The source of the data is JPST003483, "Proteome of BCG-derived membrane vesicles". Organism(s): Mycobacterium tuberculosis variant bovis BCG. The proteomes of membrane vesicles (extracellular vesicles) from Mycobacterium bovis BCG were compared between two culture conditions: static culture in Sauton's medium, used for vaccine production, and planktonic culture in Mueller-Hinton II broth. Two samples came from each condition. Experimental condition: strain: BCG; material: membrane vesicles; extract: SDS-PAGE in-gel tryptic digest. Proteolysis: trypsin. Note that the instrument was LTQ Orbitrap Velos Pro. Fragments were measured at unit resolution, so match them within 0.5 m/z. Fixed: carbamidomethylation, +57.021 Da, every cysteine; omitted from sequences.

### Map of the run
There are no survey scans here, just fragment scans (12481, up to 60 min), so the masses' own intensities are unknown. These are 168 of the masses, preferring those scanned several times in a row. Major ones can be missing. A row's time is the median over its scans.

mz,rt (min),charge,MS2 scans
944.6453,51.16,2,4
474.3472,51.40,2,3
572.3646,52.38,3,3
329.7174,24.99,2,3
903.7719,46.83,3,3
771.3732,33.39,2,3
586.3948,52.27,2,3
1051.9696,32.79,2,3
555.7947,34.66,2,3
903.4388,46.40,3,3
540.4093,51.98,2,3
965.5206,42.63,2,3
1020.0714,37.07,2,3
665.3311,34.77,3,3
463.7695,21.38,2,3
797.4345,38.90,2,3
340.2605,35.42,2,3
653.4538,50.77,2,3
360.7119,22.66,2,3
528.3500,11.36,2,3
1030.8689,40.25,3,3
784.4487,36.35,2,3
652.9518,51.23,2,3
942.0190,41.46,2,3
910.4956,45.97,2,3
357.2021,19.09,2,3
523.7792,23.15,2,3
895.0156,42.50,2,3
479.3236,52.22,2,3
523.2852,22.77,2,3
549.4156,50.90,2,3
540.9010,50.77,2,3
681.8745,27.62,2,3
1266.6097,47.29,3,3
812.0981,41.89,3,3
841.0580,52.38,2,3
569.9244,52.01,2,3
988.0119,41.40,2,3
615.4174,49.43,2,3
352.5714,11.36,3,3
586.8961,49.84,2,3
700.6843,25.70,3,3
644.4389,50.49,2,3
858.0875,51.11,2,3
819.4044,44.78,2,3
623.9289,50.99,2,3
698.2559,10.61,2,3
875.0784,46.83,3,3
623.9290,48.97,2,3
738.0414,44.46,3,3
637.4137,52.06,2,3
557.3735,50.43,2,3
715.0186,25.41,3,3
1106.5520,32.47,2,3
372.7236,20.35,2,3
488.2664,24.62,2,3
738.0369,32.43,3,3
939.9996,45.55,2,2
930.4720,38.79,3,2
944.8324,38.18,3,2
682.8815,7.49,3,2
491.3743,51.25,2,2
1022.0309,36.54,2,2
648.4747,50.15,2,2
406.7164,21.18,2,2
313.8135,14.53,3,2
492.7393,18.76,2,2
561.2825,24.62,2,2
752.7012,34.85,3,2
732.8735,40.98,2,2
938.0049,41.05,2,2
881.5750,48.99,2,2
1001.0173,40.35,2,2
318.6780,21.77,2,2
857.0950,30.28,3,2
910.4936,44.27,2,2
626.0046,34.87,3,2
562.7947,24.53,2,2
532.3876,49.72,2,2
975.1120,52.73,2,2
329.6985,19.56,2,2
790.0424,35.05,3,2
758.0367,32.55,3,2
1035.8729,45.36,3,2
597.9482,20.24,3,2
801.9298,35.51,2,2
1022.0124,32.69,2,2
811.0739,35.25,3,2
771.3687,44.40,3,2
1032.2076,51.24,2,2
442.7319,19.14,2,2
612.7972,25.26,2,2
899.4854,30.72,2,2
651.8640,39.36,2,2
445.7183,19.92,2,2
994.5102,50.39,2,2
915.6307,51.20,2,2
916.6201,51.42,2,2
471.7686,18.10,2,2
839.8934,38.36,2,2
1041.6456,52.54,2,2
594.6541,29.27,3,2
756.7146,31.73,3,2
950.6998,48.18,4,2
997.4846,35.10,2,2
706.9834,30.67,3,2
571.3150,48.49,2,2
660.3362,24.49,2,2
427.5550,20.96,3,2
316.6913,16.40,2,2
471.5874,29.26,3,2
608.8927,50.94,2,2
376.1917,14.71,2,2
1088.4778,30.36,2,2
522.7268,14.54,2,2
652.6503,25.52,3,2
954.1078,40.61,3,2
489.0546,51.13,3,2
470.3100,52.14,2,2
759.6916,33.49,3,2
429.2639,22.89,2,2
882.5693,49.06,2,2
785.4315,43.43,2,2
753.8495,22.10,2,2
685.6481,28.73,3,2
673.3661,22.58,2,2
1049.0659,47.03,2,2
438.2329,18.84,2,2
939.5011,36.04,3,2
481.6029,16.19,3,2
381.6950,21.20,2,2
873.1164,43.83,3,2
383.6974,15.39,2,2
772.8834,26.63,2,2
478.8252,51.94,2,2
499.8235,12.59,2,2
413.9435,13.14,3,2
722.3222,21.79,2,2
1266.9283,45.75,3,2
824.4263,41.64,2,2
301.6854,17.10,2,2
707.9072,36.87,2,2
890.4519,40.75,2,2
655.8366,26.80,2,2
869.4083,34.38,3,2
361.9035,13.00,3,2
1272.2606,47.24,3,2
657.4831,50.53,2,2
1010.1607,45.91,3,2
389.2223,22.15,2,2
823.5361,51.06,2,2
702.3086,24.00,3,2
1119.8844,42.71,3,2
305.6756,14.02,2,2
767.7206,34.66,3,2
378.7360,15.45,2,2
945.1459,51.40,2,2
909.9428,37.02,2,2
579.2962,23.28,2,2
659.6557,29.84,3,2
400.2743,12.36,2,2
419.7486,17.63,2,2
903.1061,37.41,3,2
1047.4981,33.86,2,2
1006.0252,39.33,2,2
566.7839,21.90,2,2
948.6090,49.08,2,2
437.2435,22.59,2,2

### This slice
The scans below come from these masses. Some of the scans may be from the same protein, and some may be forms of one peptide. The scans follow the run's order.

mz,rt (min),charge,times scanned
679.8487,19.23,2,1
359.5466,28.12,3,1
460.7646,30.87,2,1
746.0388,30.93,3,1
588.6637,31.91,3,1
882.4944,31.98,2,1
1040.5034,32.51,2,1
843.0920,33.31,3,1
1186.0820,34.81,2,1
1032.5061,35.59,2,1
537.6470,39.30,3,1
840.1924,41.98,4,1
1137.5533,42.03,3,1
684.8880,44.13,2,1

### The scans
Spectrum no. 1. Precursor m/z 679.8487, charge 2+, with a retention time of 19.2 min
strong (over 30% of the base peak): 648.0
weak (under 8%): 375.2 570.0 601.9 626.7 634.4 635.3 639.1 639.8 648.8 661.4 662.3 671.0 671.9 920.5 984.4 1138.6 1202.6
Interpreted peaks: y3 at 375.2; b10 at 984.4; p-H2O 2+ at 671.0
Suggested sequence: RPPAGM[+15.9949]SAAELSR - 90%

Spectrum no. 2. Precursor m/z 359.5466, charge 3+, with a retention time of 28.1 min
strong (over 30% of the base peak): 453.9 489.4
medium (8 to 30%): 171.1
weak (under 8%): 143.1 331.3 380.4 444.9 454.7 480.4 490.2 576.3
Interpreted peaks: y2 at 331.3; y6 2+ at 380.4; y7 2+ at 453.9; y8 2+ at 489.4; b2 at 171.1; y7-H2O 2+ at 444.9; a2 at 143.1
Suggested sequence: VAFTVLDRR - 99%

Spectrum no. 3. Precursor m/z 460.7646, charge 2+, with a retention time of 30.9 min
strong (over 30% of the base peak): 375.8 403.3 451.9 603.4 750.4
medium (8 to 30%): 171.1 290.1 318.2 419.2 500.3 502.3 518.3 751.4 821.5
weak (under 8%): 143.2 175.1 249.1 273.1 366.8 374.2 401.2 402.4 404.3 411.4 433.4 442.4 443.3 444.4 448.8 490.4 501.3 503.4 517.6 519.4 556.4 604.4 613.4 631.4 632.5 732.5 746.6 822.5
Against scan 2, this peptide measures about 156.10 Da lighter. The peaks in common include scan 2's b2. Moved by the same mass, divided by the ion's charge: scan 2's y2 to 175.1 (y1 here), y7 2+ to 375.8 (y6 2+ here).
Interpreted peaks: y1 at 175.1; y2 at 290.1; y3 at 403.3; y4 at 502.3; y5 at 603.4; y6 at 750.4; y6 2+ at 375.8; y7 at 821.5; b2 at 171.1; b3 at 318.2; b4 at 419.2; b5 at 518.3; b6 at 631.4; y2-NH3 at 273.1; y6-H2O at 732.5; y6-H2O 2+ at 366.8; b4-H2O at 401.2; b5-H2O at 500.3; b6-H2O at 613.4; a2 at 143.2; a5 at 490.4; p-H2O 2+ at 451.9; y3 M+1 at 404.3; y4 M+1 at 503.4; b5 M+1 at 519.4; y5 M+1 at 604.4; b6 M+1 at 632.5; y6 M+1 at 751.4; y7 M+1 at 822.5
Suggested sequence: VAFTVLDR - 99%

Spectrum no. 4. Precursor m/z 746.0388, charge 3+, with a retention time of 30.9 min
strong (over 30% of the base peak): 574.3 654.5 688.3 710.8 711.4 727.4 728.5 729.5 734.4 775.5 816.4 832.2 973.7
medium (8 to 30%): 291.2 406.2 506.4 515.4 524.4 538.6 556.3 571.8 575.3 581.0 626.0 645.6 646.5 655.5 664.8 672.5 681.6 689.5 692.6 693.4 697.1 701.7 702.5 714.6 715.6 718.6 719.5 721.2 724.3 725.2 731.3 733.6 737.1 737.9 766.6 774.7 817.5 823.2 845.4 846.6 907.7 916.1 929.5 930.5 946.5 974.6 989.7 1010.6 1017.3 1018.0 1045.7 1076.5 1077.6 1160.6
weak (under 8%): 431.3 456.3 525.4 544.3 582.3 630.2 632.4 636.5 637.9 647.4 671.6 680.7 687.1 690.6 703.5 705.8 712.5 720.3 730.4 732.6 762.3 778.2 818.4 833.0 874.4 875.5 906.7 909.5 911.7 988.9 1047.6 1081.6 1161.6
Interpreted peaks: y3 at 291.2; y4 at 406.2; y6 at 574.3; y7 at 688.3; y9 at 816.4; y10 at 929.5; y11 at 1076.5; b7 at 845.4; b8 at 946.5; b9 at 1047.6; b9 2+ at 524.4; b10 at 1160.6; b10 2+ at 581.0; b11 2+ at 654.5; b12 2+ at 710.8; b15 2+ at 832.2; b17 2+ at 916.1; b18 2+ at 973.7; b19 2+ at 1017.3; b20 2+ at 1045.7; y6-H2O at 556.3; b10-H2O 2+ at 571.8; y6 M+1 at 575.3; y7 M+1 at 689.5; y9 M+1 at 817.5; y10 M+1 at 930.5; y11 M+1 at 1077.6; b10 M+1 at 1161.6
Suggested sequence: RFNDLQATTLM[+15.9949]LAGNPADSGK - 99%

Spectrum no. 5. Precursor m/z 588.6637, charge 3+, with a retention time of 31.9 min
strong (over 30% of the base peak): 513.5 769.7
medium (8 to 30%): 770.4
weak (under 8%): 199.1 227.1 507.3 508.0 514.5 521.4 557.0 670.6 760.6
Interpreted peaks: y14 2+ at 769.7; y14 3+ at 513.5; b2 at 227.1; a2 at 199.1
Suggested sequence: LLPTNLAPHAVGELYR - 90%

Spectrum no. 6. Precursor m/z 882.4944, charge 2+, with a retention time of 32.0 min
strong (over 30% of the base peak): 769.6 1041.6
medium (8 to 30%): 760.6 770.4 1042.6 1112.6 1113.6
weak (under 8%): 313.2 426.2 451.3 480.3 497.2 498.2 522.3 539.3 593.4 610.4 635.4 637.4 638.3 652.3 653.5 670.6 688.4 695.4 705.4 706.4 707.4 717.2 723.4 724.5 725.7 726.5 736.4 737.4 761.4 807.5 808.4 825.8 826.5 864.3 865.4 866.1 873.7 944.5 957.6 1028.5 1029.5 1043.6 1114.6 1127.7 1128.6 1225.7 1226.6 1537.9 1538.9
Interpreted peaks: y3 at 451.3; y5 at 637.4; y6 at 736.4; y7 at 807.5; y9 at 1041.6; y10 at 1112.6; y11 at 1225.7; y12 2+ at 670.6; y14 at 1537.9; y14 2+ at 769.6; b5 at 539.3; b7 at 723.4; b10 at 1028.5; b11 at 1127.7; y14-H2O 2+ at 760.6; b5-NH3 at 522.3; b6-NH3 at 635.4; b7-H2O at 705.4; b7-NH3 at 706.4; a7 at 695.4; p-H2O 2+ at 873.7; y5 M+1 at 638.3; b7-NH3 M+1 at 707.4; b7 M+1 at 724.5; y7 M+1 at 808.4; b10 M+1 at 1029.5; y9 M+1 at 1042.6; y10 M+1 at 1113.6; b11 M+1 at 1128.6; y11 M+1 at 1226.6; y14 M+1 at 1538.9
Suggested sequence: LLPTNLAPHAVGELYR - 99%

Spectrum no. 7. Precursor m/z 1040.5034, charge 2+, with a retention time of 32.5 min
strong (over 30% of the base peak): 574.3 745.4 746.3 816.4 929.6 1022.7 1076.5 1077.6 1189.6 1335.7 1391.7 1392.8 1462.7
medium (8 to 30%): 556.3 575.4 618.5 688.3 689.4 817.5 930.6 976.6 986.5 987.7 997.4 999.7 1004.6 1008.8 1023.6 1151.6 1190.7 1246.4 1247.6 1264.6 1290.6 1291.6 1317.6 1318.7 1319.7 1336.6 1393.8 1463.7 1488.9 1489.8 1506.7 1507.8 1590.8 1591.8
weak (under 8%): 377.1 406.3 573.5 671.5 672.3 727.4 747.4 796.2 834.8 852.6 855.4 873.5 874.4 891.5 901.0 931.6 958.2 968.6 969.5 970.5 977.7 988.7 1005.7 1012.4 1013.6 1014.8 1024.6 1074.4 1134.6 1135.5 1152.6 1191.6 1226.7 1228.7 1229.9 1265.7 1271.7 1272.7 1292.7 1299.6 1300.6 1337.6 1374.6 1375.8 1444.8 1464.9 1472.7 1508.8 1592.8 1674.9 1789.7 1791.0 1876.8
Compared with scan 4, the neutral mass is about 156.10 Da lighter. The peaks in common include scan 4's y4, y6, y7, y9, y10 and y11. Shifted by that mass: scan 4's b7 to 689.4 (b6 here), b9 to 891.5 (b8 here), b10 to 1004.6 (b9 here).
Interpreted peaks: y4 at 406.3; y6 at 574.3; y7 at 688.3; y8 at 745.4; y9 at 816.4; y10 at 929.6; y11 at 1076.5; y12 at 1189.6; y13 at 1290.6; y14 at 1391.7; y15 at 1462.7; y16 at 1590.8; y17 2+ at 852.6; b3 at 377.1; b5 at 618.5; b6 at 689.4; b8 at 891.5; b9 at 1004.6; b10 at 1151.6; b11 at 1264.6; b12 at 1335.7; b13 at 1392.8; b14 at 1506.7; b16 at 1674.9; b17 at 1789.7; b18 at 1876.8; y6-H2O at 556.3; y8-H2O at 727.4; y13-H2O at 1272.7; y15-H2O at 1444.8; b8-H2O at 873.5; b8-NH3 at 874.4; b9-H2O at 986.5; b10-NH3 at 1134.6; b12-H2O at 1317.6; b12-NH3 at 1318.7; a9 at 976.6; y6 M+1 at 575.4; y8 M+1 at 746.3; y9 M+1 at 817.5; y10 M+1 at 930.6; b9 M+1 at 1005.7; y11 M+1 at 1077.6; b10-NH3 M+1 at 1135.5; b10 M+1 at 1152.6; y12 M+1 at 1190.7; b11 M+1 at 1265.7; y13 M+1 at 1291.6; b12-NH3 M+1 at 1319.7; b12 M+1 at 1336.6; b13 M+1 at 1393.8; y15 M+1 at 1463.7; b14 M+1 at 1507.8; y16 M+1 at 1591.8
Suggested sequence: FNDLQATTLM[+15.9949]LAGNPADSGK - 99%

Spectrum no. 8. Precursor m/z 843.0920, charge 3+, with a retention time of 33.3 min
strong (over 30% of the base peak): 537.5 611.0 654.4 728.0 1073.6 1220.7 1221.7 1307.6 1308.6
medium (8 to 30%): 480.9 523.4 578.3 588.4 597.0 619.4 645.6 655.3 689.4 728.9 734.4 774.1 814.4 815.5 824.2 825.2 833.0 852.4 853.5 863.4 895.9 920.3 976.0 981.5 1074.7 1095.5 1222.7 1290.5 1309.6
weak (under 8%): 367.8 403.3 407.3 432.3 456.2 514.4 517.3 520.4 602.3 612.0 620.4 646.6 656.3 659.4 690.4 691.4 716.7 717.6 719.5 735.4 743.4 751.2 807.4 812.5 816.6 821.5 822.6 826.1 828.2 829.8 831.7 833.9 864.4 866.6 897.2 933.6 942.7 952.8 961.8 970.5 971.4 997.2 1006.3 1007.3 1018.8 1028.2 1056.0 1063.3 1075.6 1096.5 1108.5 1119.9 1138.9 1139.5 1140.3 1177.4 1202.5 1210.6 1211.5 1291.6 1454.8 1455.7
Interpreted peaks: y3 at 403.3; y4 at 517.3; y5 at 588.4; y6 at 689.4; y7 at 852.4; y8 at 981.5; y9 at 1095.5; y10 at 1210.6; y11 at 1307.6; y11 2+ at 654.4; y12 at 1454.8; y12 2+ at 728.0; y14 2+ at 833.0; b3 at 407.3; b4 at 520.4; b5 at 619.4; b6 at 734.4; b7 at 863.4; b8 2+ at 480.9; b9 at 1073.6; b9 2+ at 537.5; b10 at 1220.7; b10 2+ at 611.0; b11 2+ at 659.4; b13 2+ at 774.1; b15 2+ at 920.3; b16 2+ at 970.5; y10-H2O 2+ at 597.0; b5 M+1 at 620.4; y6 M+1 at 690.4; b6 M+1 at 735.4; y7 M+1 at 853.5; b7 M+1 at 864.4; b9 M+1 at 1074.7; y9 M+1 at 1096.5; y10 M+1 at 1211.5; b10 M+1 at 1221.7; y11 M+1 at 1308.6; y12 M+1 at 1455.7
Suggested sequence: RLHLVDEPLFPDNEYTANIDR - 99%

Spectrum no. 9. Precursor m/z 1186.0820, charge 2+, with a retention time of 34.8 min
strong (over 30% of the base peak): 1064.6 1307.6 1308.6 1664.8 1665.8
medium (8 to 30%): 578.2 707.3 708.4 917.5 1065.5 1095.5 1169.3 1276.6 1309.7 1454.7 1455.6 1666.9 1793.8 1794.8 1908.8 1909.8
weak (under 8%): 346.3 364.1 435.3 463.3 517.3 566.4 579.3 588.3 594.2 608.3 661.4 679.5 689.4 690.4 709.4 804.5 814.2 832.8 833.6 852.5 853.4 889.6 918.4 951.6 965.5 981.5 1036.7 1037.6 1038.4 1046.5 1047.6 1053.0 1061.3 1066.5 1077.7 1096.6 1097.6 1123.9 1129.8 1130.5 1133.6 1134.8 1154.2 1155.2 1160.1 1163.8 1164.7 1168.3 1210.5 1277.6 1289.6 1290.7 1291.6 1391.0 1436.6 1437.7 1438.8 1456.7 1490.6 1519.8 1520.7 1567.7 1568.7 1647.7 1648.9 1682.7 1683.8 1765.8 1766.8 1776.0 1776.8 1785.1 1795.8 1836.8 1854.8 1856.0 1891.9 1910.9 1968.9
Compared with scan 8, the neutral mass is about 156.10 Da lighter. The peaks in common include scan 8's y4, y5, y7, y8, y9, y10, y11 and y12. Moved by the same mass: that scan's b4 to 364.1 (b3 here), b5 to 463.3 (b4 here), b6 to 578.2 (b5 here), b7 to 707.3 (b6 here), b9 to 917.5 (b8 here).
Interpreted peaks: y4 at 517.3; y5 at 588.3; y7 at 852.5; y8 at 981.5; y9 at 1095.5; y10 at 1210.5; y11 at 1307.6; y12 at 1454.7; y13 at 1567.7; y14 at 1664.8; y15 at 1793.8; y16 at 1908.8; y19 2+ at 1129.8; b3 at 364.1; b4 at 463.3; b5 at 578.2; b6 at 707.3; b7 at 804.5; b8 at 917.5; b9 at 1064.6; b11 at 1276.6; b13 at 1519.8; b14 at 1682.7; b17 at 1968.9; y11-H2O at 1289.6; y12-H2O at 1436.6; y14-NH3 at 1647.7; y16-NH3 at 1891.9; b9-H2O at 1046.5; b15-H2O at 1765.8; a6 at 679.5; a9 at 1036.7; a10 at 1133.6; b5 M+1 at 579.3; b6 M+1 at 708.4; y7 M+1 at 853.4; b8 M+1 at 918.4; b9 M+1 at 1065.5; y9 M+1 at 1096.6; b11 M+1 at 1277.6; y11 M+1 at 1308.6; y12 M+1 at 1455.6; b13 M+1 at 1520.7; y13 M+1 at 1568.7; y14-NH3 M+1 at 1648.9; y14 M+1 at 1665.8; b14 M+1 at 1683.8; y15 M+1 at 1794.8; y16 M+1 at 1909.8
Suggested sequence: LHLVDEPLFPDNEYTANIDR - 99%

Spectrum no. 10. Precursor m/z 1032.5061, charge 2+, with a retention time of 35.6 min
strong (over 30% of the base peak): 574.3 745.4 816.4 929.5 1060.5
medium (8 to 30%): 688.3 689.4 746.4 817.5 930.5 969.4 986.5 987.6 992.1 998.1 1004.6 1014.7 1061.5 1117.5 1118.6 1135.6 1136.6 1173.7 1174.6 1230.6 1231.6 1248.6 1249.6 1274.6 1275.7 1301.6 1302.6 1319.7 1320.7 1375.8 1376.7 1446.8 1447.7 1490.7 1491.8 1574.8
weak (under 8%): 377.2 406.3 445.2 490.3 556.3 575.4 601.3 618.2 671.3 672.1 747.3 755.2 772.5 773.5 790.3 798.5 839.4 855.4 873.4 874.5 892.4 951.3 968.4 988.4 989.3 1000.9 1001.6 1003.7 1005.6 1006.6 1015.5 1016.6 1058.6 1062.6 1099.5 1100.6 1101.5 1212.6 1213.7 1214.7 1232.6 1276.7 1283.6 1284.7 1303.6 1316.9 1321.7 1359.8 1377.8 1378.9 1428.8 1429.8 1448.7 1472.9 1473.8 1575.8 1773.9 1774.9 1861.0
Relative to scan 7, this peptide measures about 15.99 Da lighter. Shared peaks include that scan's b5, b9, y4, y6, y7, y8, y9 and y10. Moved by the same mass: that scan's b10 to 1135.6, b11 to 1248.6, b12 to 1319.7, b13 to 1376.7, b14 to 1490.7.
Interpreted peaks: y4 at 406.3; y6 at 574.3; y7 at 688.3; y8 at 745.4; y9 at 816.4; y10 at 929.5; y11 at 1060.5; y12 at 1173.7; y13 at 1274.6; y14 at 1375.8; y15 at 1446.8; y16 at 1574.8; b3 at 377.2; b4 at 490.3; b5 at 618.2; b7 at 790.3; b9 at 1004.6; b10 at 1135.6; b11 at 1248.6; b12 at 1319.7; b13 at 1376.7; b14 at 1490.7; b17 at 1773.9; b18 at 1861.0; y6-H2O at 556.3; y15-H2O at 1428.8; y15-NH3 at 1429.8; b5-NH3 at 601.3; b7-H2O at 772.5; b8-H2O at 873.4; b8-NH3 at 874.5; b9-H2O at 986.5; b10-H2O at 1117.5; b10-NH3 at 1118.6; b11-H2O at 1230.6; b11-NH3 at 1231.6; b12-H2O at 1301.6; b13-NH3 at 1359.8; b14-H2O at 1472.9; b14-NH3 at 1473.8; y6 M+1 at 575.4; y8 M+1 at 746.4; y9 M+1 at 817.5; y10 M+1 at 930.5; b9 M+1 at 1005.6; y11 M+1 at 1061.5; b10 M+1 at 1136.6; y12 M+1 at 1174.6; b11-NH3 M+1 at 1232.6; b11 M+1 at 1249.6; y13 M+1 at 1275.7; b12-H2O M+1 at 1302.6; b12 M+1 at 1320.7; b13 M+1 at 1377.8; y15 M+1 at 1447.7; b14 M+1 at 1491.8; y16 M+1 at 1575.8; b17 M+1 at 1774.9
Suggested sequence: FNDLQATTLMLAGNPADSGK - 99%

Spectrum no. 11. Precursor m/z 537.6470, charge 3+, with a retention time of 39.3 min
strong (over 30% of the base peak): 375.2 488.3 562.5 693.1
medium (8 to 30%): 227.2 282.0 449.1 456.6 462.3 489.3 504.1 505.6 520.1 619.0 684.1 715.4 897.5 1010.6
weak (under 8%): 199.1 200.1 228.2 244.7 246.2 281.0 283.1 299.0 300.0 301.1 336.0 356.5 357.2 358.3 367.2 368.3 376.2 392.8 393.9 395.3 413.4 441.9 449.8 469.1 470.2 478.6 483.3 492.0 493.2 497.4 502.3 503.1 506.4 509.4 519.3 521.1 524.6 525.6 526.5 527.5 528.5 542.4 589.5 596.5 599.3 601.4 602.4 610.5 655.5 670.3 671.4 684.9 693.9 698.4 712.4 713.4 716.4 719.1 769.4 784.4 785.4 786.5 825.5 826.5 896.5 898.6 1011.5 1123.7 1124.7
Interpreted peaks: y2 at 246.2; y3 at 375.2; y4 at 488.3; y5 at 601.4; y6 at 715.4; y7 at 786.5; y7 2+ at 393.9; y13 2+ at 693.1; b2 at 227.2; b6 at 655.5; b7 at 712.4; b8 at 825.5; b8 2+ at 413.4; b9 at 896.5; b9 2+ at 449.1; b10 at 1010.6; b10 2+ at 505.6; b11 at 1123.7; b11 2+ at 562.5; b12 2+ at 619.0; b14 2+ at 719.1; y7-NH3 at 769.4; a2 at 199.1; y3 M+1 at 376.2; y4 M+1 at 489.3; y5 M+1 at 602.4; b7 M+1 at 713.4; y6 M+1 at 716.4; b8 M+1 at 826.5; b10 M+1 at 1011.5; b11 M+1 at 1124.7
Suggested sequence: IIPAM[+15.9949]LGLANLIEAR - 99%

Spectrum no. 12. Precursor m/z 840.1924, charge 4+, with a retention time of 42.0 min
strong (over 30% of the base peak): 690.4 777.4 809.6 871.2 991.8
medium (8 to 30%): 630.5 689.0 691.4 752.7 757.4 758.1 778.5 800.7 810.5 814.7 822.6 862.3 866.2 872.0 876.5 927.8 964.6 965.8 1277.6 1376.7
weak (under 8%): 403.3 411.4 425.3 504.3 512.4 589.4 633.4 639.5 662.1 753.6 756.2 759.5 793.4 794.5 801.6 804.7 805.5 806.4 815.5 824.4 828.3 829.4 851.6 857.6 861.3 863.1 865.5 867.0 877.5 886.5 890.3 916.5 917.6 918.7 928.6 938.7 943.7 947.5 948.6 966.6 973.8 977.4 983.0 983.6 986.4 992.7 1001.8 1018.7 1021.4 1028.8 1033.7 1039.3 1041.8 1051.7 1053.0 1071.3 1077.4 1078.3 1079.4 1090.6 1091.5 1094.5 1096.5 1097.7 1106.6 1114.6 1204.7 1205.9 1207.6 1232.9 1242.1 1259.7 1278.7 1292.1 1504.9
Interpreted peaks: y3 at 403.3; y4 at 504.3; y5 at 633.4; y6 at 690.4; y7 at 777.4; y8 at 876.5; y9 at 947.5; y15 2+ at 757.4; y16 2+ at 814.7; y17 2+ at 871.2; y18 2+ at 927.8; y19 2+ at 991.8; b4 at 411.4; b5 at 512.4; b9 at 916.5; b11 at 1114.6; b12 at 1277.6; b13 at 1376.7; b13 2+ at 689.0; b14 at 1504.9; b15 2+ at 809.6; b16 2+ at 866.2; y6 M+1 at 691.4; y7 M+1 at 778.5; y8 M+1 at 877.5; b9 M+1 at 917.6; y9 M+1 at 948.6; b12 M+1 at 1278.7
Suggested sequence: AILLTDSDSPTYVQLINPLVDAAAVSGETQQK - 99%

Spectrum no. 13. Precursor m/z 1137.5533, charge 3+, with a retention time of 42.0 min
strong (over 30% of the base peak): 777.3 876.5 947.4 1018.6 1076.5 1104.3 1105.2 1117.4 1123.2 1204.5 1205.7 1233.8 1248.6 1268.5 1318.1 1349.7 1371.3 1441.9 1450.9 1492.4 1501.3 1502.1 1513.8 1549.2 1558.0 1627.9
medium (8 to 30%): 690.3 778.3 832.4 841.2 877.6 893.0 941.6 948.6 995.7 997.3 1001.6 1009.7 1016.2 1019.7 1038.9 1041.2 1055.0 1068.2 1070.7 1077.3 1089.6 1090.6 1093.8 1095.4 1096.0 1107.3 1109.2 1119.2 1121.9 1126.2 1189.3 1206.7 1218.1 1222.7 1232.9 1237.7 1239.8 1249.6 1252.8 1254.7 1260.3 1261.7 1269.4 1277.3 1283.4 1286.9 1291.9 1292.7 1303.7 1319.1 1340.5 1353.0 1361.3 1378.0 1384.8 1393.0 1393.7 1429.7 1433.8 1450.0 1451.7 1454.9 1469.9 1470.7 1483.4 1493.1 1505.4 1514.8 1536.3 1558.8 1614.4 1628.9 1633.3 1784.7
Interpreted peaks: y6 at 690.3; y7 at 777.3; y8 at 876.5; y9 at 947.4; y10 at 1018.6; y11 at 1089.6; y12 at 1204.5; y13 at 1303.7; y15 at 1513.8; y16 at 1627.9; y20 2+ at 1041.2; y26 2+ at 1393.0; b13 at 1429.7; b20 2+ at 1104.3; b23 2+ at 1232.9; b24 2+ at 1268.5; b25 2+ at 1318.1; b26 2+ at 1361.3; b31 2+ at 1633.3; y7 M+1 at 778.3; y8 M+1 at 877.6; y9 M+1 at 948.6; y10 M+1 at 1019.7; y11 M+1 at 1090.6; y12 M+1 at 1205.7; y15 M+1 at 1514.8; y16 M+1 at 1628.9
Suggested sequence: AILLTDSDSPTYVQLINPLVDAAAVSGETQQK with an iron(III) ion in place of three protons (+52.911 Da) (unlocalised) - 40%

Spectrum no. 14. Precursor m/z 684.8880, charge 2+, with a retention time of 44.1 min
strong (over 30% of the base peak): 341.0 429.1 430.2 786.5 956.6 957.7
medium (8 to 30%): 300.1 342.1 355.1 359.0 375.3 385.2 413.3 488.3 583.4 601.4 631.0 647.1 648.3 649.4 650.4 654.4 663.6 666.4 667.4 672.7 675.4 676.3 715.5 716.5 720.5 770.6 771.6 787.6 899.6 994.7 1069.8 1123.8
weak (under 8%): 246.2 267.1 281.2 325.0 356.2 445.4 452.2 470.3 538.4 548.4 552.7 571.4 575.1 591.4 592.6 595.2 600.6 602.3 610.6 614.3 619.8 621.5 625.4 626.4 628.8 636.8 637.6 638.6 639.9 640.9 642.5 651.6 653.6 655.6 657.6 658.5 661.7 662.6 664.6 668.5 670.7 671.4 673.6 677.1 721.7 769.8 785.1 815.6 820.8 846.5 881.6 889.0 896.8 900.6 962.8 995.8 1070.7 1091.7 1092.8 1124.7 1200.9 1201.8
Against scan 11, this peptide measures about 242.16 Da lighter. The peaks in common include scan 11's y2, y3, y4, y5, y6 and y7. Shifted by that mass: scan 11's b6 to 413.3 (b4 here), b8 to 583.4 (b6 here), b9 to 654.4 (b7 here).
Interpreted peaks: y2 at 246.2; y3 at 375.3; y4 at 488.3; y5 at 601.4; y6 at 715.5; y7 at 786.5; y8 at 899.6; y9 at 956.6; y10 at 1069.8; b3 at 300.1; b4 at 413.3; b6 at 583.4; b7 at 654.4; b10 at 994.7; b11 at 1123.8; p-H2O 2+ at 676.3; y5 M+1 at 602.3; b7 M+1 at 655.6; y6 M+1 at 716.5; y7 M+1 at 787.6; y8 M+1 at 900.6; y9 M+1 at 957.7; b10 M+1 at 995.8; y10 M+1 at 1070.7; b11 M+1 at 1124.7
Suggested sequence: PAMLGLANLIEAR - 99%

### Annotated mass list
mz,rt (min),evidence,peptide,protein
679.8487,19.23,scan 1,RPPAGM[+15.9949]SAAELSR,eccC3
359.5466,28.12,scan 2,VAFTVLDRR,eccC3
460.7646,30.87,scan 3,VAFTVLDR,eccC3
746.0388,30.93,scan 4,RFNDLQATTLM[+15.9949]LAGNPADSGK,eccC3
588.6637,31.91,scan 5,LLPTNLAPHAVGELYR,eccC3
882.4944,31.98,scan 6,LLPTNLAPHAVGELYR,eccC3
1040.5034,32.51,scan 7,FNDLQATTLM[+15.9949]LAGNPADSGK,eccC3
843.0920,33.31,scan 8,RLHLVDEPLFPDNEYTANIDR,eccC3
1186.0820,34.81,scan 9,LHLVDEPLFPDNEYTANIDR,eccC3
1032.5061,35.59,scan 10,FNDLQATTLMLAGNPADSGK,eccC3
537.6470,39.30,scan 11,IIPAM[+15.9949]LGLANLIEAR,eccC3
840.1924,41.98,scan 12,AILLTDSDSPTYVQLINPLVDAAAVSGETQQK,eccC3
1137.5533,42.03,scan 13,"AILLTDSDSPTYVQLINPLVDAAAVSGETQQK and an iron(III) ion in place of three protons (+52.911 Da), position not fixed by the fragments (only a guess)","eccC3, if the peptide is right"
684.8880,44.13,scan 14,PAMLGLANLIEAR,eccC3

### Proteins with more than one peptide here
- Scans 1, 2, 3, 4, 5, 6, 7, 8, 9, 10, 11, 12 and 14: 11 peptides of ESX-3 secretion system protein EccC3 (eccC3, P9WNA9). These scans cover residues 1061-1076, 1133-1189, 1261-1281 and 1295-1326 of its 1330 residues. Scan 13 may belong here too.